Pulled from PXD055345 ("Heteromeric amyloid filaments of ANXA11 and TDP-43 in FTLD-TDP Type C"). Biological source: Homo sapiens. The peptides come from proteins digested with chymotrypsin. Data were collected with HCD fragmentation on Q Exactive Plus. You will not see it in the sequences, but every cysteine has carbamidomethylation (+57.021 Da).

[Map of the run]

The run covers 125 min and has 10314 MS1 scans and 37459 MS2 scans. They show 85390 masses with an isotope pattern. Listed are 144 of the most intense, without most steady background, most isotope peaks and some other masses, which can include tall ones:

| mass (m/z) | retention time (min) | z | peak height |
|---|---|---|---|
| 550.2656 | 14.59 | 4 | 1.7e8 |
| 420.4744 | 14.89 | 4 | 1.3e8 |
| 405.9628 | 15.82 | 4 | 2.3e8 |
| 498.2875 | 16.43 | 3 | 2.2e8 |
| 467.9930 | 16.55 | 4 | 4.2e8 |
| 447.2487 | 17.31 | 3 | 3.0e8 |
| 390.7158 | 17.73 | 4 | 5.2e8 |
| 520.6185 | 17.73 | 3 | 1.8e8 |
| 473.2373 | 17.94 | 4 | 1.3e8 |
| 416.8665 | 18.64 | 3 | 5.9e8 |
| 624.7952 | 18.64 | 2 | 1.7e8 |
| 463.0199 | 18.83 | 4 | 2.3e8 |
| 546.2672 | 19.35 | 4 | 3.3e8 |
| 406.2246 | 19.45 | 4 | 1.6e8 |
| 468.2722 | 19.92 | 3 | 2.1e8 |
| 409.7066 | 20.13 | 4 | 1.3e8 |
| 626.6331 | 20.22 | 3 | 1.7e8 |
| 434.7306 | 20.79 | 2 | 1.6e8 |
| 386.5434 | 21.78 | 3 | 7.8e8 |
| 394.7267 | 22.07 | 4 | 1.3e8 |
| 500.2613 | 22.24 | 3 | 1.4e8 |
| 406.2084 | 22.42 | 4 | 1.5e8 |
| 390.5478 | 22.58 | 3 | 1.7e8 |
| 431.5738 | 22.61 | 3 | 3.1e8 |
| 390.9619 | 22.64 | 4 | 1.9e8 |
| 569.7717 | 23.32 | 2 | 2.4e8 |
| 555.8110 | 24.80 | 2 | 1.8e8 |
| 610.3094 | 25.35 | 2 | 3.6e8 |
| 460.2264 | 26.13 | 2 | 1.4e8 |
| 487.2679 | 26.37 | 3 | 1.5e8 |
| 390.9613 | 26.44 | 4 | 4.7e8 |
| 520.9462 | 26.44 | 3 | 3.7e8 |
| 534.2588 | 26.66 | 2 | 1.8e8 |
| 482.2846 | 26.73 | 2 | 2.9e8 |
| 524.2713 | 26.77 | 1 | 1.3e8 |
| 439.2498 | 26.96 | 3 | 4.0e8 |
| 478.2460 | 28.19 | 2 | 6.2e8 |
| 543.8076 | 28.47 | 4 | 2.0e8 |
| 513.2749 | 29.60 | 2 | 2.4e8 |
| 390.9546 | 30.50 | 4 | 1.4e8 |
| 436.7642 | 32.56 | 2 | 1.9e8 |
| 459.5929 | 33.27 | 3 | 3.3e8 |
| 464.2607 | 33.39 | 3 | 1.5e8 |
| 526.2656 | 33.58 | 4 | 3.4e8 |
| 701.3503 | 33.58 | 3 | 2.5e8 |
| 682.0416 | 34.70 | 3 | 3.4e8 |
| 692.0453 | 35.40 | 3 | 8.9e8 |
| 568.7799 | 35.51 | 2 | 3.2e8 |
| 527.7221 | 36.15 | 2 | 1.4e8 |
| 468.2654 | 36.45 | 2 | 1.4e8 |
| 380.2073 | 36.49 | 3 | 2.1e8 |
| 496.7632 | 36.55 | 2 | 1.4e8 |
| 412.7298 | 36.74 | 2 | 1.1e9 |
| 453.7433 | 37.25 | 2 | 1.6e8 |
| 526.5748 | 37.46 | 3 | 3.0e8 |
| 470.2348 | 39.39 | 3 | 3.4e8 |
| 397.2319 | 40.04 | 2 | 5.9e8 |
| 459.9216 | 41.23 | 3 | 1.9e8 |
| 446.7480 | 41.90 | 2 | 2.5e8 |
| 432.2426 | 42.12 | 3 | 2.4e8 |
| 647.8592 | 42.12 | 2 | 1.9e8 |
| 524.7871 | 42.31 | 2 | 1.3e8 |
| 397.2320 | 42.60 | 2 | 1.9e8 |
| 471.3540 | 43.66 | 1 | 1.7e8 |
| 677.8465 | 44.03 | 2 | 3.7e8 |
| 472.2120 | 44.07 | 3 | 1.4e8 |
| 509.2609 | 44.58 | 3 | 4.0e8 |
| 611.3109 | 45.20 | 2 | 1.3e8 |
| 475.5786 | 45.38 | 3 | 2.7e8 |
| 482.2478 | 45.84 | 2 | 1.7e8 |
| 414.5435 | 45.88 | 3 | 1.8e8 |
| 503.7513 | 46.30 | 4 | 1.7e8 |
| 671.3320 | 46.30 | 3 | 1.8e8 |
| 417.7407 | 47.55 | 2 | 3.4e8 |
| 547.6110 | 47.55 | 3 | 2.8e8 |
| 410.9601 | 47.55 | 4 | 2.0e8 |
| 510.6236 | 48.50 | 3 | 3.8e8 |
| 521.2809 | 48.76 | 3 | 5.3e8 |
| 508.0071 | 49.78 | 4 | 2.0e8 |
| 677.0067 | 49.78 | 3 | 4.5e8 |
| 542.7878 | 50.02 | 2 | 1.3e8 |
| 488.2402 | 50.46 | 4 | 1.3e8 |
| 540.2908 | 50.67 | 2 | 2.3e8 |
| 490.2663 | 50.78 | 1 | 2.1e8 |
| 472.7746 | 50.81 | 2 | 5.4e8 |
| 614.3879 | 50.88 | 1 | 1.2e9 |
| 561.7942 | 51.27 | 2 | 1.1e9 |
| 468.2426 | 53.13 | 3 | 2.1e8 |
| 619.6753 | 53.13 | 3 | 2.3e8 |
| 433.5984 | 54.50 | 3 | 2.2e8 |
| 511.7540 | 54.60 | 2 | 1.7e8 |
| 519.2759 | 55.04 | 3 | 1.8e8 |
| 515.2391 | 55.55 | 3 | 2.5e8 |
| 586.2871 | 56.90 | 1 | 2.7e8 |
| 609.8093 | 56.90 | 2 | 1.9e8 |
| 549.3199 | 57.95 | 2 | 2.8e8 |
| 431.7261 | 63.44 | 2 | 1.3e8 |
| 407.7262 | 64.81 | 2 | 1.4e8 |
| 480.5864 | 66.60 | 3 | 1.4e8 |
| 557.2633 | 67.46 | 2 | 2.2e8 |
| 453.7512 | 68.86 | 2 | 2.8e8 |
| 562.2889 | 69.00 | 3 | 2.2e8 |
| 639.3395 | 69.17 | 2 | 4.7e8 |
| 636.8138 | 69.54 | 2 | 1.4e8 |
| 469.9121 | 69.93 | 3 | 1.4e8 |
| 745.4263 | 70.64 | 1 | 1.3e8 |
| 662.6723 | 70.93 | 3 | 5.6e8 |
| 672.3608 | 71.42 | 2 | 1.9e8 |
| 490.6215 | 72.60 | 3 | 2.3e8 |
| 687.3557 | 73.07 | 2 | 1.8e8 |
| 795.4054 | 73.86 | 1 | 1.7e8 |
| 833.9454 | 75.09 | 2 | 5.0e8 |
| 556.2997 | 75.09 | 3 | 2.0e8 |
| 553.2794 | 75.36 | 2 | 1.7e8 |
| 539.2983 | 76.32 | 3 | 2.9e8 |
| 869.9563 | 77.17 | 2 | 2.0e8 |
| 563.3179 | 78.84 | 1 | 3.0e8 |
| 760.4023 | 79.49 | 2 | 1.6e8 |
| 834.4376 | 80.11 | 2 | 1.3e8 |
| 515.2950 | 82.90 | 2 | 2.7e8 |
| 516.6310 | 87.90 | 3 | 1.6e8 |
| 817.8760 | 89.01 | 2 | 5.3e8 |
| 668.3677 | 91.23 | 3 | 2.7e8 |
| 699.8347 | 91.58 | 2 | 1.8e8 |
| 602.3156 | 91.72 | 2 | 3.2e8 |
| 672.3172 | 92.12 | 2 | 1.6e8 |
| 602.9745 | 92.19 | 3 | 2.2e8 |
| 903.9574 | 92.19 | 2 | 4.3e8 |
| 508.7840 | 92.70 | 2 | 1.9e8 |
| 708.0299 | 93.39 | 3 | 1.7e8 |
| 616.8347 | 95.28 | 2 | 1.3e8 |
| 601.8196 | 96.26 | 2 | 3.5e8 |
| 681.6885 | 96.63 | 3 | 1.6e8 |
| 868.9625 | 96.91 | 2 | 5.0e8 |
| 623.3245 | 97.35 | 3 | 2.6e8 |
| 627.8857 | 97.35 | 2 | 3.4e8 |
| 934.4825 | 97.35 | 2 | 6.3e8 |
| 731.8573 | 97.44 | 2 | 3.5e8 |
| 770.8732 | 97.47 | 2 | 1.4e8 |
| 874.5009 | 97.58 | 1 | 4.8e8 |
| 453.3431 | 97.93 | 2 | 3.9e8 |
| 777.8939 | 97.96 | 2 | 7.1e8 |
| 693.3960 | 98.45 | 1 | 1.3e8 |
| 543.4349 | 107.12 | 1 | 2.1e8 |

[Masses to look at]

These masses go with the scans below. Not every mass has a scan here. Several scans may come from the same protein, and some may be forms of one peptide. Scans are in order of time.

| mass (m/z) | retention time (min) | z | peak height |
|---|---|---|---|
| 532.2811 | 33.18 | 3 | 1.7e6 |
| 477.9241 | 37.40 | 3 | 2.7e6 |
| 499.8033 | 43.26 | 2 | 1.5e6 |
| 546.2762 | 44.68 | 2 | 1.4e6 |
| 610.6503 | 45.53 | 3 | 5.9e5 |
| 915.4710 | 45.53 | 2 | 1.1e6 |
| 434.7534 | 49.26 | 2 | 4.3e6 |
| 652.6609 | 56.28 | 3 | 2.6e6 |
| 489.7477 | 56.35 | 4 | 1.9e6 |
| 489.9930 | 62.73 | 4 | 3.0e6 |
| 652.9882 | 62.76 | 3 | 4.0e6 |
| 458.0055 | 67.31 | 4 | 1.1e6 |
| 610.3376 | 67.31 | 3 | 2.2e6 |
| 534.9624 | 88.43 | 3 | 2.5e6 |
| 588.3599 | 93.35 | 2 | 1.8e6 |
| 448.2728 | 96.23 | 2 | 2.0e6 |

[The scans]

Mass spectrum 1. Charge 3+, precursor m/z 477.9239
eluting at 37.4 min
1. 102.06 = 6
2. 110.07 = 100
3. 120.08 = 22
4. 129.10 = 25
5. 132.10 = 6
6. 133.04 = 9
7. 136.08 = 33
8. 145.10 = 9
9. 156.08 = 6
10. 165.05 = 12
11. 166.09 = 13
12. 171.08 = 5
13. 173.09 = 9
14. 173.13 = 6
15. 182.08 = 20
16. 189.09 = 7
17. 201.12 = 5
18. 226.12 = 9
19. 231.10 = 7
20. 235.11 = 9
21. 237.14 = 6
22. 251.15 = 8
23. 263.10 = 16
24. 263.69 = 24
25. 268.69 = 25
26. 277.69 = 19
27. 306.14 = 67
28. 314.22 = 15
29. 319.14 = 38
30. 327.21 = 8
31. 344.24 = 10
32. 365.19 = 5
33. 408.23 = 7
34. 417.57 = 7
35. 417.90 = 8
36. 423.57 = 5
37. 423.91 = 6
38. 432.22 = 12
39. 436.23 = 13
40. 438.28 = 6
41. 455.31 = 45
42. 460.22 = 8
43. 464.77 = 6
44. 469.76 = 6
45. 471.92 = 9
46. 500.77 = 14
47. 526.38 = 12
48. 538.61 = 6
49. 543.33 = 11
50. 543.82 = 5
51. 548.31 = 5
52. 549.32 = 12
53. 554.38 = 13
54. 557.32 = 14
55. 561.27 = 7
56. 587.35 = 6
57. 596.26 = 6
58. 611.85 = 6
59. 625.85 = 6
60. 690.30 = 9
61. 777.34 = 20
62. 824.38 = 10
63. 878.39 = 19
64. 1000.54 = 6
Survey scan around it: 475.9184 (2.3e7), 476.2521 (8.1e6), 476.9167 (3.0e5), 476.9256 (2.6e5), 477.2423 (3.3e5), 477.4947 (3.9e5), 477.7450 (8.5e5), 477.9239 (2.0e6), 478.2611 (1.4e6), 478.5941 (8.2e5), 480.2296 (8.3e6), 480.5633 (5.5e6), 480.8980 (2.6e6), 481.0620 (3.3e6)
First choice: RIGKVTSEELHY 99%
Marked peaks:
1. 102.06 = 6 <E immonium>
2. 110.07 = 100 <H immonium>
3. 120.08 = 22 <?>
4. 129.10 = 25 <?>
5. 132.10 = 6 <?>
6. 133.04 = 9 <?>
7. 136.08 = 33 <Y immonium>
8. 145.10 = 9 <?>
9. 156.08 = 6 <?>
10. 165.05 = 12 <?>
11. 166.09 = 13 <?>
12. 171.08 = 5 <int(TS-H2O)>
13. 173.09 = 9 <?>
14. 173.13 = 6 <int(VT-CO)>
15. 182.08 = 20 <y1>
16. 189.09 = 7 <int(TS)>
17. 201.12 = 5 <int(VT)>
18. 226.12 = 9 <?>
19. 231.10 = 7 <?>
20. 235.11 = 9 <?>
21. 237.14 = 6 <?>
22. 251.15 = 8 <int(LH)>
23. 263.10 = 16 <?>
24. 263.69 = 24 <?>
25. 268.69 = 25 <b5-H2O(2+)>
26. 277.69 = 19 <b5(2+)>
27. 306.14 = 67 <?>
28. 314.22 = 15 <?>
29. 319.14 = 38 <y2>
30. 327.21 = 8 <b3>
31. 344.24 = 10 <?>
32. 365.19 = 5 <?>
33. 408.23 = 7 <?>
34. 417.57 = 7 <?>
35. 417.90 = 8 <?>
36. 423.57 = 5 <?>
37. 423.91 = 6 <?>
38. 432.22 = 12 <y3>
39. 436.23 = 13 <?>
40. 438.28 = 6 <b4-NH3>
41. 455.31 = 45 <b4>
42. 460.22 = 8 <?>
43. 464.77 = 6 <?>
44. 469.76 = 6 <?>
45. 471.92 = 9 <parent-H2O(3+)>
46. 500.77 = 14 <b9(2+)>
47. 526.38 = 12 <a5>
48. 538.61 = 6 <?>
49. 543.33 = 11 <?>
50. 543.82 = 5 <?>
51. 548.31 = 5 <b10-H2O(2+)>
52. 549.32 = 12 <?>
53. 554.38 = 13 <b5>
54. 557.32 = 14 <b10(2+)>
55. 561.27 = 7 <y4>
56. 587.35 = 6 <?>
57. 596.26 = 6 <?>
58. 611.85 = 6 <?>
59. 625.85 = 6 <b11(2+)>
60. 690.30 = 9 <y5>
61. 777.34 = 20 <y6>
62. 824.38 = 10 <?>
63. 878.39 = 19 <y7>
64. 1000.54 = 6 <b9>

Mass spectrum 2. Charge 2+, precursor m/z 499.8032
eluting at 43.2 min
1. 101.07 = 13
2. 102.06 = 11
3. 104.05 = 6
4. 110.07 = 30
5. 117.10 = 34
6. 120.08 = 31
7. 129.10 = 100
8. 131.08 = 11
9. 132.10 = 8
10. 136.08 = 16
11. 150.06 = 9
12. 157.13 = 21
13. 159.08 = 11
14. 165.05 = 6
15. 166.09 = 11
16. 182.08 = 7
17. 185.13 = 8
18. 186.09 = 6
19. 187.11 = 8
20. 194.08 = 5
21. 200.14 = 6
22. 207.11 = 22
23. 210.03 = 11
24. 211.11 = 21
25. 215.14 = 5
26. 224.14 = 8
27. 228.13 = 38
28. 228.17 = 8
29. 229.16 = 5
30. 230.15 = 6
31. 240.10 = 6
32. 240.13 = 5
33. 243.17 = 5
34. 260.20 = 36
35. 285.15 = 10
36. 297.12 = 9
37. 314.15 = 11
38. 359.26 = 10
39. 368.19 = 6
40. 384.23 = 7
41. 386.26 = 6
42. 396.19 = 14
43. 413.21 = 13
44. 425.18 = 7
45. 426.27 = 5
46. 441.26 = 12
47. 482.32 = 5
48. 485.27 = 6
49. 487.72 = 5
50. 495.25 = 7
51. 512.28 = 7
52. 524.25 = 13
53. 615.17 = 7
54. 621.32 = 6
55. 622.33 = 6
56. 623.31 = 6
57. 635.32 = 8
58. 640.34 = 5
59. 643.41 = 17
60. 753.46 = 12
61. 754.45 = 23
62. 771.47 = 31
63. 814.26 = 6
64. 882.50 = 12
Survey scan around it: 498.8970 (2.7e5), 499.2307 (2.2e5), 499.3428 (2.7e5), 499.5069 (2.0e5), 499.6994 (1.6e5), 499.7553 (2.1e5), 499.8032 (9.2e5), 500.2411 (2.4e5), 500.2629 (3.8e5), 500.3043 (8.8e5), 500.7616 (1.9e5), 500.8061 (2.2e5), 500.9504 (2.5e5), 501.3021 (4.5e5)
First choice: VQQGQVVKL 99%
Marked peaks:
1. 101.07 = 13 <Q immonium>
2. 102.06 = 11 <?>
3. 104.05 = 6 <?>
4. 110.07 = 30 <?>
5. 117.10 = 34 <?>
6. 120.08 = 31 <?>
7. 129.10 = 100 <?>
8. 131.08 = 11 <?>
9. 132.10 = 8 <y1>
10. 136.08 = 16 <?>
11. 150.06 = 9 <?>
12. 157.13 = 21 <?>
13. 159.08 = 11 <?>
14. 165.05 = 6 <?>
15. 166.09 = 11 <?>
16. 182.08 = 7 <?>
17. 185.13 = 8 <?>
18. 186.09 = 6 <?>
19. 187.11 = 8 <?>
20. 194.08 = 5 <?>
21. 200.14 = 6 <a2>
22. 207.11 = 22 <?>
23. 210.03 = 11 <?>
24. 211.11 = 21 <b2-NH3>
25. 215.14 = 5 <?>
26. 224.14 = 8 <?>
27. 228.13 = 38 <b2>
28. 228.17 = 8 <?>
29. 229.16 = 5 <?>
30. 230.15 = 6 <?>
31. 240.10 = 6 <?>
32. 240.13 = 5 <?>
33. 243.17 = 5 <y2-NH3>
34. 260.20 = 36 <y2>
35. 285.15 = 10 <int(GQV)>
36. 297.12 = 9 <?>
37. 314.15 = 11 <int(QQG)>
38. 359.26 = 10 <y3>
39. 368.19 = 6 <?>
40. 384.23 = 7 <int(GQVV)>
41. 386.26 = 6 <?>
42. 396.19 = 14 <b4-NH3>
43. 413.21 = 13 <b4>
44. 425.18 = 7 <?>
45. 426.27 = 5 <?>
46. 441.26 = 12 <?>
47. 482.32 = 5 <?>
48. 485.27 = 6 <?>
49. 487.72 = 5 <?>
50. 495.25 = 7 <?>
51. 512.28 = 7 <?>
52. 524.25 = 13 <b5-NH3>
53. 615.17 = 7 <?>
54. 621.32 = 6 <?>
55. 622.33 = 6 <b6-H2O>
56. 623.31 = 6 <b6-NH3>
57. 635.32 = 8 <?>
58. 640.34 = 5 <b6>
59. 643.41 = 17 <y6>
60. 753.46 = 12 <?>
61. 754.45 = 23 <y7-NH3>
62. 771.47 = 31 <y7>
63. 814.26 = 6 <?>
64. 882.50 = 12 <y8-NH3>

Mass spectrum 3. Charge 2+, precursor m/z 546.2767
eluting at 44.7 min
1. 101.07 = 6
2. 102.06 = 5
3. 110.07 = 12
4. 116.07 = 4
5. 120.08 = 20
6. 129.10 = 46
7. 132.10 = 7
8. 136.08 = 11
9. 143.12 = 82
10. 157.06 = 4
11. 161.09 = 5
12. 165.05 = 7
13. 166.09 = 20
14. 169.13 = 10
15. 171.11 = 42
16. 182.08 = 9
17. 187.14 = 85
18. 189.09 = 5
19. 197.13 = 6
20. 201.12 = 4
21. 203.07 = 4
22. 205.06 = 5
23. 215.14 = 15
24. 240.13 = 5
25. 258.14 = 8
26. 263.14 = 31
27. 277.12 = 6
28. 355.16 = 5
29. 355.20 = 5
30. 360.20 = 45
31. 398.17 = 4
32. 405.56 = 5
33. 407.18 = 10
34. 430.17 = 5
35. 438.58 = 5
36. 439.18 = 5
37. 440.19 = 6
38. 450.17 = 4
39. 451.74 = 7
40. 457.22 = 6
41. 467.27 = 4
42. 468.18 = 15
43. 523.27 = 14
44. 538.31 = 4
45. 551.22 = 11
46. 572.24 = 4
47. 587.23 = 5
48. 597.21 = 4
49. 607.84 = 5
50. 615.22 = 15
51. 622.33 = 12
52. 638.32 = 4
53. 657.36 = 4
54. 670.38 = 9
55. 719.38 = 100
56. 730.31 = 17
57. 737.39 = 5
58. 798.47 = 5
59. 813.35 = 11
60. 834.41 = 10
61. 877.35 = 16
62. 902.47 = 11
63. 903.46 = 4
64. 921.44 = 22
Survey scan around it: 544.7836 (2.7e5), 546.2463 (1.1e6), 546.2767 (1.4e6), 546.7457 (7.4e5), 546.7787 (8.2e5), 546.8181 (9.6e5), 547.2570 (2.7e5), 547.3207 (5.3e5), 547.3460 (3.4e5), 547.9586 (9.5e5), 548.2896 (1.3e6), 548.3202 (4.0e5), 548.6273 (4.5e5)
First choice: GLSDPVNRAY 99%
Marked peaks:
1. 101.07 = 6 <?>
2. 102.06 = 5 <?>
3. 110.07 = 12 <?>
4. 116.07 = 4 <?>
5. 120.08 = 20 <?>
6. 129.10 = 46 <?>
7. 132.10 = 7 <?>
8. 136.08 = 11 <Y immonium>
9. 143.12 = 82 <a2>
10. 157.06 = 4 <?>
11. 161.09 = 5 <?>
12. 165.05 = 7 <?>
13. 166.09 = 20 <?>
14. 169.13 = 10 <int(PV-CO)>
15. 171.11 = 42 <b2>
16. 182.08 = 9 <y1>
17. 187.14 = 85 <?>
18. 189.09 = 5 <?>
19. 197.13 = 6 <int(PV)>
20. 201.12 = 4 <int(LS)>
21. 203.07 = 4 <int(SD)>
22. 205.06 = 5 <?>
23. 215.14 = 15 <?>
24. 240.13 = 5 <b3-H2O>
25. 258.14 = 8 <b3>
26. 263.14 = 31 <?>
27. 277.12 = 6 <?>
28. 355.16 = 5 <b4-H2O>
29. 355.20 = 5 <?>
30. 360.20 = 45 <y6(2+)>
31. 398.17 = 4 <?>
32. 405.56 = 5 <?>
33. 407.18 = 10 <?>
34. 430.17 = 5 <?>
35. 438.58 = 5 <?>
36. 439.18 = 5 <?>
37. 440.19 = 6 <?>
38. 450.17 = 4 <?>
39. 451.74 = 7 <?>
40. 457.22 = 6 <?>
41. 467.27 = 4 <int(PVNR)>
42. 468.18 = 15 <?>
43. 523.27 = 14 <y4>
44. 538.31 = 4 <int(PVNRA)>
45. 551.22 = 11 <?>
46. 572.24 = 4 <?>
47. 587.23 = 5 <?>
48. 597.21 = 4 <?>
49. 607.84 = 5 <?>
50. 615.22 = 15 <?>
51. 622.33 = 12 <y5>
52. 638.32 = 4 <?>
53. 657.36 = 4 <?>
54. 670.38 = 9 <?>
55. 719.38 = 100 <y6>
56. 730.31 = 17 <?>
57. 737.39 = 5 <?>
58. 798.47 = 5 <?>
59. 813.35 = 11 <?>
60. 834.41 = 10 <y7>
61. 877.35 = 16 <?>
62. 902.47 = 11 <?>
63. 903.46 = 4 <?>
64. 921.44 = 22 <y8>

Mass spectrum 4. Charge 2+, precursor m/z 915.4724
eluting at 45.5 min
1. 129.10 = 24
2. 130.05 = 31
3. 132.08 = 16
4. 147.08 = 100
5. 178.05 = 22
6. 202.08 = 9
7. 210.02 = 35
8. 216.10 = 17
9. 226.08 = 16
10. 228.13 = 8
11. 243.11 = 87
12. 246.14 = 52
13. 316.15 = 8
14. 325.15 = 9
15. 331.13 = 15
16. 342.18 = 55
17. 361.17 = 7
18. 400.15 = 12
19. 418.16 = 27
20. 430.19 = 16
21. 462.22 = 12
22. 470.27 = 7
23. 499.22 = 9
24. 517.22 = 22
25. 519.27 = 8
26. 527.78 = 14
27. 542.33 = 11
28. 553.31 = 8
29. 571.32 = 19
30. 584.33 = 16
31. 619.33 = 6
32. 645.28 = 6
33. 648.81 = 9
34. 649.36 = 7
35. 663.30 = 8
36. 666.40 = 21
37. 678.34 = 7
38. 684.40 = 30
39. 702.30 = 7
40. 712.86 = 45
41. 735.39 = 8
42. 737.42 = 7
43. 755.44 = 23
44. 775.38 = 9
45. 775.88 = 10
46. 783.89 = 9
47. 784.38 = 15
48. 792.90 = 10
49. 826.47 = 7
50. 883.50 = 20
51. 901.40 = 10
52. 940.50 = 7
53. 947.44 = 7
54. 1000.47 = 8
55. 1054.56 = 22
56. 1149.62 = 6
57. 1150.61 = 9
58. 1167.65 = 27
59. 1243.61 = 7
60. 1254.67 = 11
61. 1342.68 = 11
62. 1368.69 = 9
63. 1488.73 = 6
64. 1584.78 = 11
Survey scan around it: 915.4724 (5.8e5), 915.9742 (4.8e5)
First choice: NQVKTIAQGNLSNTDVQ 99%
Marked peaks:
1. 129.10 = 24 <?>
2. 130.05 = 31 <y1-NH3>
3. 132.08 = 16 <?>
4. 147.08 = 100 <y1>
5. 178.05 = 22 <?>
6. 202.08 = 9 <int(SN)>
7. 210.02 = 35 <?>
8. 216.10 = 17 <int(NT)>
9. 226.08 = 16 <b2-NH3>
10. 228.13 = 8 <y2-H2O>
11. 243.11 = 87 <b2>
12. 246.14 = 52 <y2>
13. 316.15 = 8 <int(TDV)>
14. 325.15 = 9 <b3-NH3>
15. 331.13 = 15 <int(NTD)>
16. 342.18 = 55 <b3>
17. 361.17 = 7 <y3>
18. 400.15 = 12 <?>
19. 418.16 = 27 <int(SNTD)>
20. 430.19 = 16 <int(NTDV)>
21. 462.22 = 12 <y4>
22. 470.27 = 7 <b4>
23. 499.22 = 9 <?>
24. 517.22 = 22 <?>
25. 519.27 = 8 <b10-NH3(2+)>
26. 527.78 = 14 <b10(2+)>
27. 542.33 = 11 <?>
28. 553.31 = 8 <b5-H2O>
29. 571.32 = 19 <b5>
30. 584.33 = 16 <b11(2+)>
31. 619.33 = 6 <b12-NH3(2+)>
32. 645.28 = 6 <y6-H2O>
33. 648.81 = 9 <?>
34. 649.36 = 7 <?>
35. 663.30 = 8 <y6>
36. 666.40 = 21 <b6-H2O>
37. 678.34 = 7 <?>
38. 684.40 = 30 <b6>
39. 702.30 = 7 <?>
40. 712.86 = 45 <?>
41. 735.39 = 8 <b14(2+)>
42. 737.42 = 7 <b7-H2O>
43. 755.44 = 23 <b7>
44. 775.38 = 9 <?>
45. 775.88 = 10 <?>
46. 783.89 = 9 <b15-H2O(2+)>
47. 784.38 = 15 <b15-NH3(2+)>
48. 792.90 = 10 <b15(2+)>
49. 826.47 = 7 <?>
50. 883.50 = 20 <b8>
51. 901.40 = 10 <?>
52. 940.50 = 7 <?>
53. 947.44 = 7 <y9>
54. 1000.47 = 8 <?>
55. 1054.56 = 22 <b10>
56. 1149.62 = 6 <?>
57. 1150.61 = 9 <b11-NH3>
58. 1167.65 = 27 <b11>
59. 1243.61 = 7 <?>
60. 1254.67 = 11 <b12>
61. 1342.68 = 11 <?>
62. 1368.69 = 9 <?>
63. 1488.73 = 6 <?>
64. 1584.78 = 11 <?>

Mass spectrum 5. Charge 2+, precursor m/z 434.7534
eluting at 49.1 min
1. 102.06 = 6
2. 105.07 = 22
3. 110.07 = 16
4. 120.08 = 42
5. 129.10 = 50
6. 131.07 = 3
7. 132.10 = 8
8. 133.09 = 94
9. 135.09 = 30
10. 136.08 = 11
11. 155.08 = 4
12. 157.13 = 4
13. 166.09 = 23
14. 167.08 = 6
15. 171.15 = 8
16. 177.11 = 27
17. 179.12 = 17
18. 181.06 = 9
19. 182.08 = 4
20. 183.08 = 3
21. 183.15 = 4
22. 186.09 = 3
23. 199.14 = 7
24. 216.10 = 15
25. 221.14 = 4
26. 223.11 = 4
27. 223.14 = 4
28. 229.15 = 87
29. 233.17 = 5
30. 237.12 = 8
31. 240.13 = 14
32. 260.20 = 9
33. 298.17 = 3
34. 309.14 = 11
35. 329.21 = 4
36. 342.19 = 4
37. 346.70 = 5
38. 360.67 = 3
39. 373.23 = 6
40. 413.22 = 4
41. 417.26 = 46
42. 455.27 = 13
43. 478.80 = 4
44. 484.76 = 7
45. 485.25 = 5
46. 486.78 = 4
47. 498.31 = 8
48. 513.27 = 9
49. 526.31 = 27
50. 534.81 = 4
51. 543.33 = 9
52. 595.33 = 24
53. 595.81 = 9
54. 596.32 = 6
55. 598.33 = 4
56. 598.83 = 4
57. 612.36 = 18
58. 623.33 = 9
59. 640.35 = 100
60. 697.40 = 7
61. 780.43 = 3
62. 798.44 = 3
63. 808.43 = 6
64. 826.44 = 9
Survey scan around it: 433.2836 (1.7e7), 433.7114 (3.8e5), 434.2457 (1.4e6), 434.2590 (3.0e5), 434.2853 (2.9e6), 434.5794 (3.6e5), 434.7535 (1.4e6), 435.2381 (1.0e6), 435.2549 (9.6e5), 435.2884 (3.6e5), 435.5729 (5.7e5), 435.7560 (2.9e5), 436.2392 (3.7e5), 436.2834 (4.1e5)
First choice: RNALANPL 99%
Marked peaks:
1. 102.06 = 6 <?>
2. 105.07 = 22 <?>
3. 110.07 = 16 <?>
4. 120.08 = 42 <?>
5. 129.10 = 50 <?>
6. 131.07 = 3 <?>
7. 132.10 = 8 <y1>
8. 133.09 = 94 <?>
9. 135.09 = 30 <?>
10. 136.08 = 11 <?>
11. 155.08 = 4 <?>
12. 157.13 = 4 <?>
13. 166.09 = 23 <?>
14. 167.08 = 6 <?>
15. 171.15 = 8 <?>
16. 177.11 = 27 <?>
17. 179.12 = 17 <?>
18. 181.06 = 9 <?>
19. 182.08 = 4 <?>
20. 183.08 = 3 <?>
21. 183.15 = 4 <?>
22. 186.09 = 3 <?>
23. 199.14 = 7 <?>
24. 216.10 = 15 <?>
25. 221.14 = 4 <?>
26. 223.11 = 4 <?>
27. 223.14 = 4 <?>
28. 229.15 = 87 <y2>
29. 233.17 = 5 <?>
30. 237.12 = 8 <?>
31. 240.13 = 14 <?>
32. 260.20 = 9 <?>
33. 298.17 = 3 <?>
34. 309.14 = 11 <?>
35. 329.21 = 4 <?>
36. 342.19 = 4 <b3>
37. 346.70 = 5 <?>
38. 360.67 = 3 <?>
39. 373.23 = 6 <?>
40. 413.22 = 4 <?>
41. 417.26 = 46 <?>
42. 455.27 = 13 <b4>
43. 478.80 = 4 <?>
44. 484.76 = 7 <?>
45. 485.25 = 5 <?>
46. 486.78 = 4 <?>
47. 498.31 = 8 <a5>
48. 513.27 = 9 <?>
49. 526.31 = 27 <b5>
50. 534.81 = 4 <?>
51. 543.33 = 9 <?>
52. 595.33 = 24 <?>
53. 595.81 = 9 <?>
54. 596.32 = 6 <?>
55. 598.33 = 4 <?>
56. 598.83 = 4 <?>
57. 612.36 = 18 <a6>
58. 623.33 = 9 <b6-NH3>
59. 640.35 = 100 <b6>
60. 697.40 = 7 <?>
61. 780.43 = 3 <?>
62. 798.44 = 3 <?>
63. 808.43 = 6 <?>
64. 826.44 = 9 <?>

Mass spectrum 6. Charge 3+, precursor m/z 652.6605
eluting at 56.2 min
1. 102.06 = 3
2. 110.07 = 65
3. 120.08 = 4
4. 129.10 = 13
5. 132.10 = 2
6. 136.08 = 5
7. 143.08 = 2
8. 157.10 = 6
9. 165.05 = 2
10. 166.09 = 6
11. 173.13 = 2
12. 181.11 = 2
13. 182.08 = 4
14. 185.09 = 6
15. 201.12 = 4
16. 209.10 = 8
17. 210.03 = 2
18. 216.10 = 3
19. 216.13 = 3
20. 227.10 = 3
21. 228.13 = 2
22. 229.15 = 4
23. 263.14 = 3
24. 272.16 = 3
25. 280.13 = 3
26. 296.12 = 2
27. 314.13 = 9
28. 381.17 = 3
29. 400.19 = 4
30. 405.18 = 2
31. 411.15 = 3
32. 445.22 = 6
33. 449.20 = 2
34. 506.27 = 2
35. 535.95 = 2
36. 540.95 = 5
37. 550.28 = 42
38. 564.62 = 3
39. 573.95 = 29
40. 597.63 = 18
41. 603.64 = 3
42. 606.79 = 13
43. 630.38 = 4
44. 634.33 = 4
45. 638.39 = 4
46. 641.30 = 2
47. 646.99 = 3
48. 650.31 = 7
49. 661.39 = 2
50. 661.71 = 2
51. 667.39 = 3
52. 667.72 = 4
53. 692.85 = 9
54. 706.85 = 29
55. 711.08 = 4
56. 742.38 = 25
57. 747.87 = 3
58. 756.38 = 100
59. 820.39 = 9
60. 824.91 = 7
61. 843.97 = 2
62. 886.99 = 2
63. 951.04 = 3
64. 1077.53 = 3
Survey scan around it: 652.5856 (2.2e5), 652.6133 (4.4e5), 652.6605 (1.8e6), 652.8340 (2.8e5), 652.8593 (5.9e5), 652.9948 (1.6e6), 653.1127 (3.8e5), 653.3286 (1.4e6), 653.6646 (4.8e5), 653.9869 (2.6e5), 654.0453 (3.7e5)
First choice: RGGEIREQNGDSLVHAAF 90%
Marked peaks:
1. 102.06 = 3 <E immonium>
2. 110.07 = 65 <H immonium>
3. 120.08 = 4 <F immonium>
4. 129.10 = 13 <?>
5. 132.10 = 2 <?>
6. 136.08 = 5 <?>
7. 143.08 = 2 <int(AA)>
8. 157.10 = 6 <?>
9. 165.05 = 2 <?>
10. 166.09 = 6 <y1>
11. 173.13 = 2 <int(SL-CO)>
12. 181.11 = 2 <int(HA-CO)>
13. 182.08 = 4 <?>
14. 185.09 = 6 <?>
15. 201.12 = 4 <int(SL)>
16. 209.10 = 8 <int(HA)>
17. 210.03 = 2 <?>
18. 216.10 = 3 <?>
19. 216.13 = 3 <?>
20. 227.10 = 3 <?>
21. 228.13 = 2 <?>
22. 229.15 = 4 <?>
23. 263.14 = 3 <?>
24. 272.16 = 3 <?>
25. 280.13 = 3 <?>
26. 296.12 = 2 <?>
27. 314.13 = 9 <?>
28. 381.17 = 3 <?>
29. 400.19 = 4 <b4>
30. 405.18 = 2 <?>
31. 411.15 = 3 <?>
32. 445.22 = 6 <y4>
33. 449.20 = 2 <?>
34. 506.27 = 2 <?>
35. 535.95 = 2 <?>
36. 540.95 = 5 <?>
37. 550.28 = 42 <?>
38. 564.62 = 3 <?>
39. 573.95 = 29 <?>
40. 597.63 = 18 <?>
41. 603.64 = 3 <?>
42. 606.79 = 13 <b11(2+)>
43. 630.38 = 4 <?>
44. 634.33 = 4 <?>
45. 638.39 = 4 <?>
46. 641.30 = 2 <b12-H2O(2+)>
47. 646.99 = 3 <parent-NH3(3+)>
48. 650.31 = 7 <b12(2+)>
49. 661.39 = 2 <?>
50. 661.71 = 2 <?>
51. 667.39 = 3 <?>
52. 667.72 = 4 <?>
53. 692.85 = 9 <?>
54. 706.85 = 29 <b13(2+)>
55. 711.08 = 4 <?>
56. 742.38 = 25 <?>
57. 747.87 = 3 <b14-NH3(2+)>
58. 756.38 = 100 <b14(2+)>
59. 820.39 = 9 <?>
60. 824.91 = 7 <b15(2+)>
61. 843.97 = 2 <?>
62. 886.99 = 2 <?>
63. 951.04 = 3 <?>
64. 1077.53 = 3 <?>

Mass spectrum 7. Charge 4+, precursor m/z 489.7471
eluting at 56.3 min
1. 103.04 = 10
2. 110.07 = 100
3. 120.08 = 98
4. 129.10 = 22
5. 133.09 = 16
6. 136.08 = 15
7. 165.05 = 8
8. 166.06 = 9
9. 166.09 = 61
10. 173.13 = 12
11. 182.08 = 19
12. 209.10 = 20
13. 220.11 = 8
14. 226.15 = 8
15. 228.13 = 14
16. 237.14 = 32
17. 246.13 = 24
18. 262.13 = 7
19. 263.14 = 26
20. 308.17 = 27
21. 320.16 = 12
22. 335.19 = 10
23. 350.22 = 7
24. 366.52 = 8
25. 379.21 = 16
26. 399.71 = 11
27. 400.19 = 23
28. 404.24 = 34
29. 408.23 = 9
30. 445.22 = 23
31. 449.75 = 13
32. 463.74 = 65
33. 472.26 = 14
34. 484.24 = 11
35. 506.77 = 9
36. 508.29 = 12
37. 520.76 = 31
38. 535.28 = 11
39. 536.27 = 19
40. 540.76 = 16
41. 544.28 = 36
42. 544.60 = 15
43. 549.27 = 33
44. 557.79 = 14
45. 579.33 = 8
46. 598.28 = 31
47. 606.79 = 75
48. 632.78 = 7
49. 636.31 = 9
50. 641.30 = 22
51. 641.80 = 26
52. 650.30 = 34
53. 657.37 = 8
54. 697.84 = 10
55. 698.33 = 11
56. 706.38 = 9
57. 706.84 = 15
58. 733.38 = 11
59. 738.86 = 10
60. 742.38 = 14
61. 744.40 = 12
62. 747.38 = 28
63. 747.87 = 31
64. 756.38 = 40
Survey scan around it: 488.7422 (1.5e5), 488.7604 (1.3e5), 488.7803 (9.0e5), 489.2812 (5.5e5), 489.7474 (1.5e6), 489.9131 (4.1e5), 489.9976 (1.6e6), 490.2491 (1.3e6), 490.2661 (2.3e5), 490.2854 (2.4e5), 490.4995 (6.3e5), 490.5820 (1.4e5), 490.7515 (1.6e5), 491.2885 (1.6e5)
The same neutral mass as scan 6, at another charge and at about the same time. The peaks in common include that scan's b4, b11(2+), b12(2+), b13(2+), b14(2+), y1 and y4.
First choice: RGGEIREQNGDSLVHAAF 99%
Marked peaks:
1. 103.04 = 10 <?>
2. 110.07 = 100 <H immonium>
3. 120.08 = 98 <F immonium>
4. 129.10 = 22 <?>
5. 133.09 = 16 <?>
6. 136.08 = 15 <?>
7. 165.05 = 8 <?>
8. 166.06 = 9 <?>
9. 166.09 = 61 <y1>
10. 173.13 = 12 <?>
11. 182.08 = 19 <?>
12. 209.10 = 20 <int(HA)>
13. 220.11 = 8 <?>
14. 226.15 = 8 <?>
15. 228.13 = 14 <?>
16. 237.14 = 32 <int(VH)>
17. 246.13 = 24 <?>
18. 262.13 = 7 <?>
19. 263.14 = 26 <?>
20. 308.17 = 27 <int(VHA)>
21. 320.16 = 12 <?>
22. 335.19 = 10 <b6(2+)>
23. 350.22 = 7 <int(LVH)>
24. 366.52 = 8 <b10(3+)>
25. 379.21 = 16 <int(VHAA)>
26. 399.71 = 11 <b7(2+)>
27. 400.19 = 23 <b4>
28. 404.24 = 34 <?>
29. 408.23 = 9 <?>
30. 445.22 = 23 <y4>
31. 449.75 = 13 <?>
32. 463.74 = 65 <b8(2+)>
33. 472.26 = 14 <?>
34. 484.24 = 11 <?>
35. 506.77 = 9 <?>
36. 508.29 = 12 <?>
37. 520.76 = 31 <b9(2+)>
38. 535.28 = 11 <?>
39. 536.27 = 19 <?>
40. 540.76 = 16 <b10-NH3(2+)>
41. 544.28 = 36 <y5>
42. 544.60 = 15 <?>
43. 549.27 = 33 <b10(2+)>
44. 557.79 = 14 <?>
45. 579.33 = 8 <?>
46. 598.28 = 31 <b11-NH3(2+)>
47. 606.79 = 75 <b11(2+)>
48. 632.78 = 7 <?>
49. 636.31 = 9 <?>
50. 641.30 = 22 <b12-H2O(2+)>
51. 641.80 = 26 <b12-NH3(2+)>
52. 650.30 = 34 <b12(2+)>
53. 657.37 = 8 <y6>
54. 697.84 = 10 <b13-H2O(2+)>
55. 698.33 = 11 <b13-NH3(2+)>
56. 706.38 = 9 <?>
57. 706.84 = 15 <b13(2+)>
58. 733.38 = 11 <?>
59. 738.86 = 10 <?>
60. 742.38 = 14 <?>
61. 744.40 = 12 <y7>
62. 747.38 = 28 <b14-H2O(2+)>
63. 747.87 = 31 <b14-NH3(2+)>
64. 756.38 = 40 <b14(2+)>

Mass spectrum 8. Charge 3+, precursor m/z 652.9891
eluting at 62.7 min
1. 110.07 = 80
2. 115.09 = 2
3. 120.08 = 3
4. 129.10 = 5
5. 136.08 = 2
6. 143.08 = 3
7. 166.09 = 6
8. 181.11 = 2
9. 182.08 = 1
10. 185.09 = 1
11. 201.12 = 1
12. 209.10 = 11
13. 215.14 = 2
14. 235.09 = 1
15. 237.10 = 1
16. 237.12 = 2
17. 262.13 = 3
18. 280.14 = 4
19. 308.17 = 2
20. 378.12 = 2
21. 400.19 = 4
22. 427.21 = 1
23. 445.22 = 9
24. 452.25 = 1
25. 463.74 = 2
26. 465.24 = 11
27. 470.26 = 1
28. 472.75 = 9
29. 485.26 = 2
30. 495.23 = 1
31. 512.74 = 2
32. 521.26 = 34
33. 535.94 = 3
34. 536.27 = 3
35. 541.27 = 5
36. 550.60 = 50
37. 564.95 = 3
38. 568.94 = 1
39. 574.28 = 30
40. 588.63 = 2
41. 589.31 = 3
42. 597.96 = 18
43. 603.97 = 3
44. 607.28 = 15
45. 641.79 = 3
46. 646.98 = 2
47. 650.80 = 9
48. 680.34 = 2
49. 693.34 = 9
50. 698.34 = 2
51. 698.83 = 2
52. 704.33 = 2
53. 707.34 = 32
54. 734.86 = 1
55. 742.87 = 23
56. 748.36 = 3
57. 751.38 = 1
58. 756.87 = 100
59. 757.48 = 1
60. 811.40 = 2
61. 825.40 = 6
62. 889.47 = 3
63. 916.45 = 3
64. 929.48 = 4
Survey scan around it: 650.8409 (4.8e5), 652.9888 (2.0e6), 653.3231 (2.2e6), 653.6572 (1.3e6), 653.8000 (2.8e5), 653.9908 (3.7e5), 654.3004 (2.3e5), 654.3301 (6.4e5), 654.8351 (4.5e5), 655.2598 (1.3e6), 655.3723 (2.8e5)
Against scan 6, the neutral mass is about 0.99 Da heavier. The peaks in common include that scan's b4, y1 and y4. Moved by the same mass, divided by the ion's charge: scan 6's b11(2+) to 607.28, b12(2+) to 650.80, b13(2+) to 707.34, b14(2+) to 756.87, b15(2+) to 825.40.
First choice: RGGEIREQN[Deamidated]GDSLVHAAF 99%
Marked peaks:
1. 110.07 = 80 <H immonium>
2. 115.09 = 2 <int(AA-CO)>
3. 120.08 = 3 <F immonium>
4. 129.10 = 5 <?>
5. 136.08 = 2 <?>
6. 143.08 = 3 <int(AA)>
7. 166.09 = 6 <y1>
8. 181.11 = 2 <int(HA-CO)>
9. 182.08 = 1 <?>
10. 185.09 = 1 <?>
11. 201.12 = 1 <int(SL)>
12. 209.10 = 11 <int(HA)>
13. 215.14 = 2 <?>
14. 235.09 = 1 <?>
15. 237.10 = 1 <?>
16. 237.12 = 2 <y2>
17. 262.13 = 3 <?>
18. 280.14 = 4 <int(HAA)>
19. 308.17 = 2 <int(VHA)>
20. 378.12 = 2 <?>
21. 400.19 = 4 <b4>
22. 427.21 = 1 <y4-H2O>
23. 445.22 = 9 <y4>
24. 452.25 = 1 <?>
25. 463.74 = 2 <b8(2+)>
26. 465.24 = 11 <?>
27. 470.26 = 1 <?>
28. 472.75 = 9 <?>
29. 485.26 = 2 <?>
30. 495.23 = 1 <?>
31. 512.74 = 2 <b9-NH3(2+)>
32. 521.26 = 34 <b9(2+)>
33. 535.94 = 3 <?>
34. 536.27 = 3 <?>
35. 541.27 = 5 <?>
36. 550.60 = 50 <?>
37. 564.95 = 3 <?>
38. 568.94 = 1 <?>
39. 574.28 = 30 <?>
40. 588.63 = 2 <?>
41. 589.31 = 3 <?>
42. 597.96 = 18 <?>
43. 603.97 = 3 <?>
44. 607.28 = 15 <b11(2+)>
45. 641.79 = 3 <b12-H2O(2+)>
46. 646.98 = 2 <parent-H2O(3+)>
47. 650.80 = 9 <b12(2+)>
48. 680.34 = 2 <?>
49. 693.34 = 9 <?>
50. 698.34 = 2 <b13-H2O(2+)>
51. 698.83 = 2 <b13-NH3(2+)>
52. 704.33 = 2 <?>
53. 707.34 = 32 <b13(2+)>
54. 734.86 = 1 <?>
55. 742.87 = 23 <?>
56. 748.36 = 3 <b14-NH3(2+)>
57. 751.38 = 1 <?>
58. 756.87 = 100 <b14(2+)>
59. 757.48 = 1 <?>
60. 811.40 = 2 <?>
61. 825.40 = 6 <b15(2+)>
62. 889.47 = 3 <?>
63. 916.45 = 3 <y9>
64. 929.48 = 4 <?>

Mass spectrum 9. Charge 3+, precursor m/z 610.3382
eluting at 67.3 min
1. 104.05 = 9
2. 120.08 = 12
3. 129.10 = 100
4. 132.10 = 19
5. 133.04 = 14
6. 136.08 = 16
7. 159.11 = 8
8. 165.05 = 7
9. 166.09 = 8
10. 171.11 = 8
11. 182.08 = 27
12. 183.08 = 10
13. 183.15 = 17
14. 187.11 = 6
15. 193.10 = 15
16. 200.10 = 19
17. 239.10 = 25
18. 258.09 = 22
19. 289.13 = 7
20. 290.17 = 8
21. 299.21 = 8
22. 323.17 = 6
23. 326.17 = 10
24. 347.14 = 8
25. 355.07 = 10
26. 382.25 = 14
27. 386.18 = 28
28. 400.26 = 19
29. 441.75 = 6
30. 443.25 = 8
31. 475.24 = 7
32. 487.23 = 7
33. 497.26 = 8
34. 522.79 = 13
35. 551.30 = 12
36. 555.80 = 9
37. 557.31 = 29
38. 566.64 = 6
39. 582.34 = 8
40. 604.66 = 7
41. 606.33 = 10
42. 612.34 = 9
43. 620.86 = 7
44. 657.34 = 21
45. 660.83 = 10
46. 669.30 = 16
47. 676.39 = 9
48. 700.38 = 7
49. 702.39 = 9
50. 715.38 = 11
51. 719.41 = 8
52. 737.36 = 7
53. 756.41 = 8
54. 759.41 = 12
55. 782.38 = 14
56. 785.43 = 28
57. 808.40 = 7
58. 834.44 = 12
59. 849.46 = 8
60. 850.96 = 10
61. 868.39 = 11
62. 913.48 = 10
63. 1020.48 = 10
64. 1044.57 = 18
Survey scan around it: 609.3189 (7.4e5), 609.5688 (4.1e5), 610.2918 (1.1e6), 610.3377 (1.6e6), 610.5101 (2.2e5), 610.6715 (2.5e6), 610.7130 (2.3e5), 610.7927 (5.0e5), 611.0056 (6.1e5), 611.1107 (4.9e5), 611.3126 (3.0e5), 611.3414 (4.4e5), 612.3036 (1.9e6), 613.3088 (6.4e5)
First choice: KGITPCKPIDIKCSVL 99%
Marked peaks:
1. 104.05 = 9 <?>
2. 120.08 = 12 <?>
3. 129.10 = 100 <?>
4. 132.10 = 19 <y1>
5. 133.04 = 14 <C(cam) immonium>
6. 136.08 = 16 <?>
7. 159.11 = 8 <?>
8. 165.05 = 7 <?>
9. 166.09 = 8 <?>
10. 171.11 = 8 <?>
11. 182.08 = 27 <?>
12. 183.08 = 10 <?>
13. 183.15 = 17 <?>
14. 187.11 = 6 <?>
15. 193.10 = 15 <?>
16. 200.10 = 19 <?>
17. 239.10 = 25 <?>
18. 258.09 = 22 <?>
19. 289.13 = 7 <?>
20. 290.17 = 8 <?>
21. 299.21 = 8 <b3>
22. 323.17 = 6 <?>
23. 326.17 = 10 <int(PID)>
24. 347.14 = 8 <int(CSV)>
25. 355.07 = 10 <?>
26. 382.25 = 14 <b4-H2O>
27. 386.18 = 28 <int(PCK)>
28. 400.26 = 19 <b4>
29. 441.75 = 6 <b8(2+)>
30. 443.25 = 8 <?>
31. 475.24 = 7 <int(KCSV)>
32. 487.23 = 7 <int(TPCK)>
33. 497.26 = 8 <?>
34. 522.79 = 13 <y9(2+)>
35. 551.30 = 12 <?>
36. 555.80 = 9 <b10(2+)>
37. 557.31 = 29 <?>
38. 566.64 = 6 <?>
39. 582.34 = 8 <?>
40. 604.66 = 7 <parent-NH3(3+)>
41. 606.33 = 10 <y5>
42. 612.34 = 9 <b11(2+)>
43. 620.86 = 7 <?>
44. 657.34 = 21 <b6>
45. 660.83 = 10 <?>
46. 669.30 = 16 <?>
47. 676.39 = 9 <b12(2+)>
48. 700.38 = 7 <?>
49. 702.39 = 9 <y6-NH3>
50. 715.38 = 11 <y12(2+)>
51. 719.41 = 8 <y6>
52. 737.36 = 7 <?>
53. 756.41 = 8 <b13(2+)>
54. 759.41 = 12 <?>
55. 782.38 = 14 <?>
56. 785.43 = 28 <b7>
57. 808.40 = 7 <?>
58. 834.44 = 12 <y7>
59. 849.46 = 8 <b15(2+)>
60. 850.96 = 10 <y15(2+)>
61. 868.39 = 11 <?>
62. 913.48 = 10 <?>
63. 1020.48 = 10 <?>
64. 1044.57 = 18 <y9>

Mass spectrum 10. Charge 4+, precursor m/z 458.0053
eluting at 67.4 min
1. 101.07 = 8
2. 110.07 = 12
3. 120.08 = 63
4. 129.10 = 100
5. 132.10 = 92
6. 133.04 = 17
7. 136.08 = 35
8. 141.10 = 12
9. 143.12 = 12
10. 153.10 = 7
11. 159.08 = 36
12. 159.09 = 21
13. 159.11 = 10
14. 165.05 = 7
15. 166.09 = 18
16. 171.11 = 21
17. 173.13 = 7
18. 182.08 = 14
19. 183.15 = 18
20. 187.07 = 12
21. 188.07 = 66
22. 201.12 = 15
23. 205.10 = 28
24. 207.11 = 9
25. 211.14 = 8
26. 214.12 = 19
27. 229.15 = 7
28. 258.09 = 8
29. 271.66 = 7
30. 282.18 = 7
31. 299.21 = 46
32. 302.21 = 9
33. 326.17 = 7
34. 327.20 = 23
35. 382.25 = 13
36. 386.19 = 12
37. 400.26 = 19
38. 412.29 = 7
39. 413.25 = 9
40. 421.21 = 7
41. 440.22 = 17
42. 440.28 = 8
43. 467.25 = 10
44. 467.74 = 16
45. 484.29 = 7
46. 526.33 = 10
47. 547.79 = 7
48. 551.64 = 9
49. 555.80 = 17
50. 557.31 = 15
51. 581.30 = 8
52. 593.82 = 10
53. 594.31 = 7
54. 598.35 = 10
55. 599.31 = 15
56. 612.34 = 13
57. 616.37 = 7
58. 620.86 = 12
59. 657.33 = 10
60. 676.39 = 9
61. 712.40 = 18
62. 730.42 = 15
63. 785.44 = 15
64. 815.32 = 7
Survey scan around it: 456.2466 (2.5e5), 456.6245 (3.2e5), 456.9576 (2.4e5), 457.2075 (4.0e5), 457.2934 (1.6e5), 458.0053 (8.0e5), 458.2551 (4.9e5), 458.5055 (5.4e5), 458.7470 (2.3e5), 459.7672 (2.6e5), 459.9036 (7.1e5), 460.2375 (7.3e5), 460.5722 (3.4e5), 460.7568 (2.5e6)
Same neutral mass as scan 9, at another charge and at about the same time. The peaks in common include scan 9's b3, b4, b6, b7, b10(2+), b11(2+), b12(2+) and y1.
First choice: KGITPCKPIDIKCSVL 99%
Marked peaks:
1. 101.07 = 8 <?>
2. 110.07 = 12 <?>
3. 120.08 = 63 <?>
4. 129.10 = 100 <?>
5. 132.10 = 92 <y1>
6. 133.04 = 17 <C(cam) immonium>
7. 136.08 = 35 <?>
8. 141.10 = 12 <b3-H2O(2+)>
9. 143.12 = 12 <?>
10. 153.10 = 7 <?>
11. 159.08 = 36 <?>
12. 159.09 = 21 <?>
13. 159.11 = 10 <?>
14. 165.05 = 7 <?>
15. 166.09 = 18 <?>
16. 171.11 = 21 <?>
17. 173.13 = 7 <?>
18. 182.08 = 14 <?>
19. 183.15 = 18 <?>
20. 187.07 = 12 <?>
21. 188.07 = 66 <?>
22. 201.12 = 15 <?>
23. 205.10 = 28 <?>
24. 207.11 = 9 <?>
25. 211.14 = 8 <?>
26. 214.12 = 19 <?>
27. 229.15 = 7 <?>
28. 258.09 = 8 <?>
29. 271.66 = 7 <?>
30. 282.18 = 7 <b3-NH3>
31. 299.21 = 46 <b3>
32. 302.21 = 9 <?>
33. 326.17 = 7 <int(PID)>
34. 327.20 = 23 <?>
35. 382.25 = 13 <b4-H2O>
36. 386.19 = 12 <int(PCK)>
37. 400.26 = 19 <b4>
38. 412.29 = 7 <?>
39. 413.25 = 9 <?>
40. 421.21 = 7 <?>
41. 440.22 = 17 <?>
42. 440.28 = 8 <?>
43. 467.25 = 10 <?>
44. 467.74 = 16 <?>
45. 484.29 = 7 <?>
46. 526.33 = 10 <?>
47. 547.79 = 7 <?>
48. 551.64 = 9 <?>
49. 555.80 = 17 <b10(2+)>
50. 557.31 = 15 <?>
51. 581.30 = 8 <?>
52. 593.82 = 10 <?>
53. 594.31 = 7 <?>
54. 598.35 = 10 <?>
55. 599.31 = 15 <?>
56. 612.34 = 13 <b11(2+)>
57. 616.37 = 7 <?>
58. 620.86 = 12 <?>
59. 657.33 = 10 <b6>
60. 676.39 = 9 <b12(2+)>
61. 712.40 = 18 <?>
62. 730.42 = 15 <?>
63. 785.44 = 15 <b7>
64. 815.32 = 7 <?>

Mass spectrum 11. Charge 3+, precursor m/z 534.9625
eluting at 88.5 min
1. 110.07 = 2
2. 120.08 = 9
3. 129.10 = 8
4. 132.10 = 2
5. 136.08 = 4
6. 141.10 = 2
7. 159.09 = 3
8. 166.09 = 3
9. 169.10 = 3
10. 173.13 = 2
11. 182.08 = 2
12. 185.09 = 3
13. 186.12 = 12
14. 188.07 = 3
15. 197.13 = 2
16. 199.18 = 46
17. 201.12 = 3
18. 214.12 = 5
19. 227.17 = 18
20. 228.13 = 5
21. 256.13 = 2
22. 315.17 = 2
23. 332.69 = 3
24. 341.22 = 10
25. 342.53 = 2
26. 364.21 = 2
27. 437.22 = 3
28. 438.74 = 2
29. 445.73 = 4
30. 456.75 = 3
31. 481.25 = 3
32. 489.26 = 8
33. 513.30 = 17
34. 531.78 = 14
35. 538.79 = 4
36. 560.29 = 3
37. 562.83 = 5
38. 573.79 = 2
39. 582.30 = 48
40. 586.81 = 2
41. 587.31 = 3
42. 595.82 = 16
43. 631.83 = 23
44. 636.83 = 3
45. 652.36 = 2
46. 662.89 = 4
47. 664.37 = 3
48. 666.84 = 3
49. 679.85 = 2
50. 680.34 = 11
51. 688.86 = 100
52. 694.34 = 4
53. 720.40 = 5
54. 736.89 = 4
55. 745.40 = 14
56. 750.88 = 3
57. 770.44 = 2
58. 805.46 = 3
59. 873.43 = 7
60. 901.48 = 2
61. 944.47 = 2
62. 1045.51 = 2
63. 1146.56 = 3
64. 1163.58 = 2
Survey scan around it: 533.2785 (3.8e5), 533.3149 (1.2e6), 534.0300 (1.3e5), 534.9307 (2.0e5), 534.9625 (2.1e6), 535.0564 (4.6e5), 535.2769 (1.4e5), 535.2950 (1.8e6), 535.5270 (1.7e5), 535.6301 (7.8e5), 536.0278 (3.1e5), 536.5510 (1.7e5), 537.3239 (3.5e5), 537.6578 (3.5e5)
First choice: LLNVTTAPEFRRW 99%
Marked peaks:
1. 110.07 = 2 <?>
2. 120.08 = 9 <F immonium>
3. 129.10 = 8 <?>
4. 132.10 = 2 <?>
5. 136.08 = 4 <?>
6. 141.10 = 2 <int(AP-CO)>
7. 159.09 = 3 <W immonium>
8. 166.09 = 3 <?>
9. 169.10 = 3 <int(AP)>
10. 173.13 = 2 <int(VT-CO)>
11. 182.08 = 2 <?>
12. 185.09 = 3 <?>
13. 186.12 = 12 <int(NV-CO)>
14. 188.07 = 3 <?>
15. 197.13 = 2 <?>
16. 199.18 = 46 <a2>
17. 201.12 = 3 <int(VT)>
18. 214.12 = 5 <int(NV)>
19. 227.17 = 18 <b2>
20. 228.13 = 5 <int(LN)>
21. 256.13 = 2 <?>
22. 315.17 = 2 <int(NVT)>
23. 332.69 = 3 <y4(2+)>
24. 341.22 = 10 <b3>
25. 342.53 = 2 <?>
26. 364.21 = 2 <?>
27. 437.22 = 3 <y6-NH3(2+)>
28. 438.74 = 2 <?>
29. 445.73 = 4 <y6(2+)>
30. 456.75 = 3 <?>
31. 481.25 = 3 <y7(2+)>
32. 489.26 = 8 <?>
33. 513.30 = 17 <?>
34. 531.78 = 14 <y8(2+)>
35. 538.79 = 4 <?>
36. 560.29 = 3 <?>
37. 562.83 = 5 <?>
38. 573.79 = 2 <?>
39. 582.30 = 48 <y9(2+)>
40. 586.81 = 2 <?>
41. 587.31 = 3 <?>
42. 595.82 = 16 <?>
43. 631.83 = 23 <y10(2+)>
44. 636.83 = 3 <?>
45. 652.36 = 2 <?>
46. 662.89 = 4 <?>
47. 664.37 = 3 <y4>
48. 666.84 = 3 <?>
49. 679.85 = 2 <y11-H2O(2+)>
50. 680.34 = 11 <y11-NH3(2+)>
51. 688.86 = 100 <y11(2+)>
52. 694.34 = 4 <?>
53. 720.40 = 5 <?>
54. 736.89 = 4 <y12-NH3(2+)>
55. 745.40 = 14 <y12(2+)>
56. 750.88 = 3 <?>
57. 770.44 = 2 <?>
58. 805.46 = 3 <?>
59. 873.43 = 7 <y6-NH3>
60. 901.48 = 2 <?>
61. 944.47 = 2 <y7-NH3>
62. 1045.51 = 2 <y8-NH3>
63. 1146.56 = 3 <y9-NH3>
64. 1163.58 = 2 <y9>

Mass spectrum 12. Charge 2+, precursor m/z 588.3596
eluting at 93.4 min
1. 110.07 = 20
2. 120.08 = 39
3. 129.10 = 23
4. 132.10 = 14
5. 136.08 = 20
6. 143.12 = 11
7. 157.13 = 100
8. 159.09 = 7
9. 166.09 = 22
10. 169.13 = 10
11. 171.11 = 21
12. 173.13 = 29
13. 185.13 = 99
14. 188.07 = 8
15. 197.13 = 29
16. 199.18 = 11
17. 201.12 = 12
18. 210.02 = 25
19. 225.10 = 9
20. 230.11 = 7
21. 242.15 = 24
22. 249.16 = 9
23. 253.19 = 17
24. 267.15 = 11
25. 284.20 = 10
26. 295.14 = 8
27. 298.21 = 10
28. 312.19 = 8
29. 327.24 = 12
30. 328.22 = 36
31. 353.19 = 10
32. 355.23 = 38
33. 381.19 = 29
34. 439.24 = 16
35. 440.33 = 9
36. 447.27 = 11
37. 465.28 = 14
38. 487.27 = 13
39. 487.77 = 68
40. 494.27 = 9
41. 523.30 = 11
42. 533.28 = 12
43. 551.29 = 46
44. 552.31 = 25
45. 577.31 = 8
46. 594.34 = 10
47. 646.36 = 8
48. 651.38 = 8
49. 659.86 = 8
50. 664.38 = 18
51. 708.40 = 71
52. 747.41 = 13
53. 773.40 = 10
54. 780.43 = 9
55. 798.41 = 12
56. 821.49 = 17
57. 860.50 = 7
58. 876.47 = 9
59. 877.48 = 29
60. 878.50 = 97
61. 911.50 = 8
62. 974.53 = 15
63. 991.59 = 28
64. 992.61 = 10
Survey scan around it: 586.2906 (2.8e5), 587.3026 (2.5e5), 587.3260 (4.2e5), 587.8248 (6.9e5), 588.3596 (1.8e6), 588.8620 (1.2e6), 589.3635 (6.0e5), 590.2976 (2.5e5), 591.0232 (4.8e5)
First choice: ALIGLGVSHPVL 99%
Marked peaks:
1. 110.07 = 20 <H immonium>
2. 120.08 = 39 <?>
3. 129.10 = 23 <?>
4. 132.10 = 14 <y1>
5. 136.08 = 20 <?>
6. 143.12 = 11 <int(IG-CO)>
7. 157.13 = 100 <a2>
8. 159.09 = 7 <?>
9. 166.09 = 22 <?>
10. 169.13 = 10 <int(PV-CO)>
11. 171.11 = 21 <int(IG)>
12. 173.13 = 29 <?>
13. 185.13 = 99 <b2>
14. 188.07 = 8 <?>
15. 197.13 = 29 <int(PV)>
16. 199.18 = 11 <?>
17. 201.12 = 12 <?>
18. 210.02 = 25 <?>
19. 225.10 = 9 <int(SH)>
20. 230.11 = 7 <?>
21. 242.15 = 24 <?>
22. 249.16 = 9 <?>
23. 253.19 = 17 <?>
24. 267.15 = 11 <?>
25. 284.20 = 10 <int(LIG)>
26. 295.14 = 8 <?>
27. 298.21 = 10 <b3>
28. 312.19 = 8 <?>
29. 327.24 = 12 <a4>
30. 328.22 = 36 <y3>
31. 353.19 = 10 <?>
32. 355.23 = 38 <b4>
33. 381.19 = 29 <int(GVSH)>
34. 439.24 = 16 <?>
35. 440.33 = 9 <?>
36. 447.27 = 11 <y4-H2O>
37. 465.28 = 14 <y4>
38. 487.27 = 13 <?>
39. 487.77 = 68 <?>
40. 494.27 = 9 <?>
41. 523.30 = 11 <?>
42. 533.28 = 12 <?>
43. 551.29 = 46 <?>
44. 552.31 = 25 <y5>
45. 577.31 = 8 <?>
46. 594.34 = 10 <?>
47. 646.36 = 8 <?>
48. 651.38 = 8 <y6>
49. 659.86 = 8 <?>
50. 664.38 = 18 <?>
51. 708.40 = 71 <y7>
52. 747.41 = 13 <?>
53. 773.40 = 10 <?>
54. 780.43 = 9 <?>
55. 798.41 = 12 <?>
56. 821.49 = 17 <y8>
57. 860.50 = 7 <y9-H2O>
58. 876.47 = 9 <?>
59. 877.48 = 29 <?>
60. 878.50 = 97 <y9>
61. 911.50 = 8 <?>
62. 974.53 = 15 <?>
63. 991.59 = 28 <y10>
64. 992.61 = 10 <?>

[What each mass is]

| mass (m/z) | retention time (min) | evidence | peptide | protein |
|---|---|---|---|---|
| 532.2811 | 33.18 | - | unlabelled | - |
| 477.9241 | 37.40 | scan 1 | RIGKVTSEELHY | UQCRC2 |
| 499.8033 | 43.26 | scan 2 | VQQGQVVKL | PPM1F |
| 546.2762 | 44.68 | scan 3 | GLSDPVNRAY | PPM1F |
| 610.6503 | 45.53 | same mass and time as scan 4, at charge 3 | NQVKTIAQGNLSNTDVQ | UQCRC2 |
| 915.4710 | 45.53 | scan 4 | NQVKTIAQGNLSNTDVQ | UQCRC2 |
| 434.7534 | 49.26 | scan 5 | RNALANPL | UQCRC2 |
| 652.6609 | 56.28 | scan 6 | RGGEIREQNGDSLVHAAF | UQCRC2 |
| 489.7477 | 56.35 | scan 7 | RGGEIREQNGDSLVHAAF | UQCRC2 |
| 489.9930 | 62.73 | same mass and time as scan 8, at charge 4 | RGGEIREQN[Deamidated]GDSLVHAAF | UQCRC2 |
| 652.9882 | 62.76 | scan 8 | RGGEIREQN[Deamidated]GDSLVHAAF | UQCRC2 |
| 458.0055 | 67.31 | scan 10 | KGITPCKPIDIKCSVL | GNPAT |
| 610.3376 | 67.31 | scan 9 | KGITPCKPIDIKCSVL | GNPAT |
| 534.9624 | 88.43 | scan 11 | LLNVTTAPEFRRW | UQCRC2 |
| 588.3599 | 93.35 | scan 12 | ALIGLGVSHPVL | UQCRC2 |
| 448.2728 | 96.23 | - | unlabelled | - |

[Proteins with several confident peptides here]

- Scans 1, 4, 5, 6, 7, 8, 11 and 12: 6 peptides of Cytochrome b-c1 complex subunit 2, mitochondrial (UQCRC2, P22695). These scans cover residues 137-149, 183-190, 196-207, 219-230, 254-271 and 356-372 of its 453 residues.
- Scans 2 and 3: 2 peptides of Protein phosphatase 1F (PPM1F, P49593). These scans cover residues 184-193 and 280-288 of its 454 residues.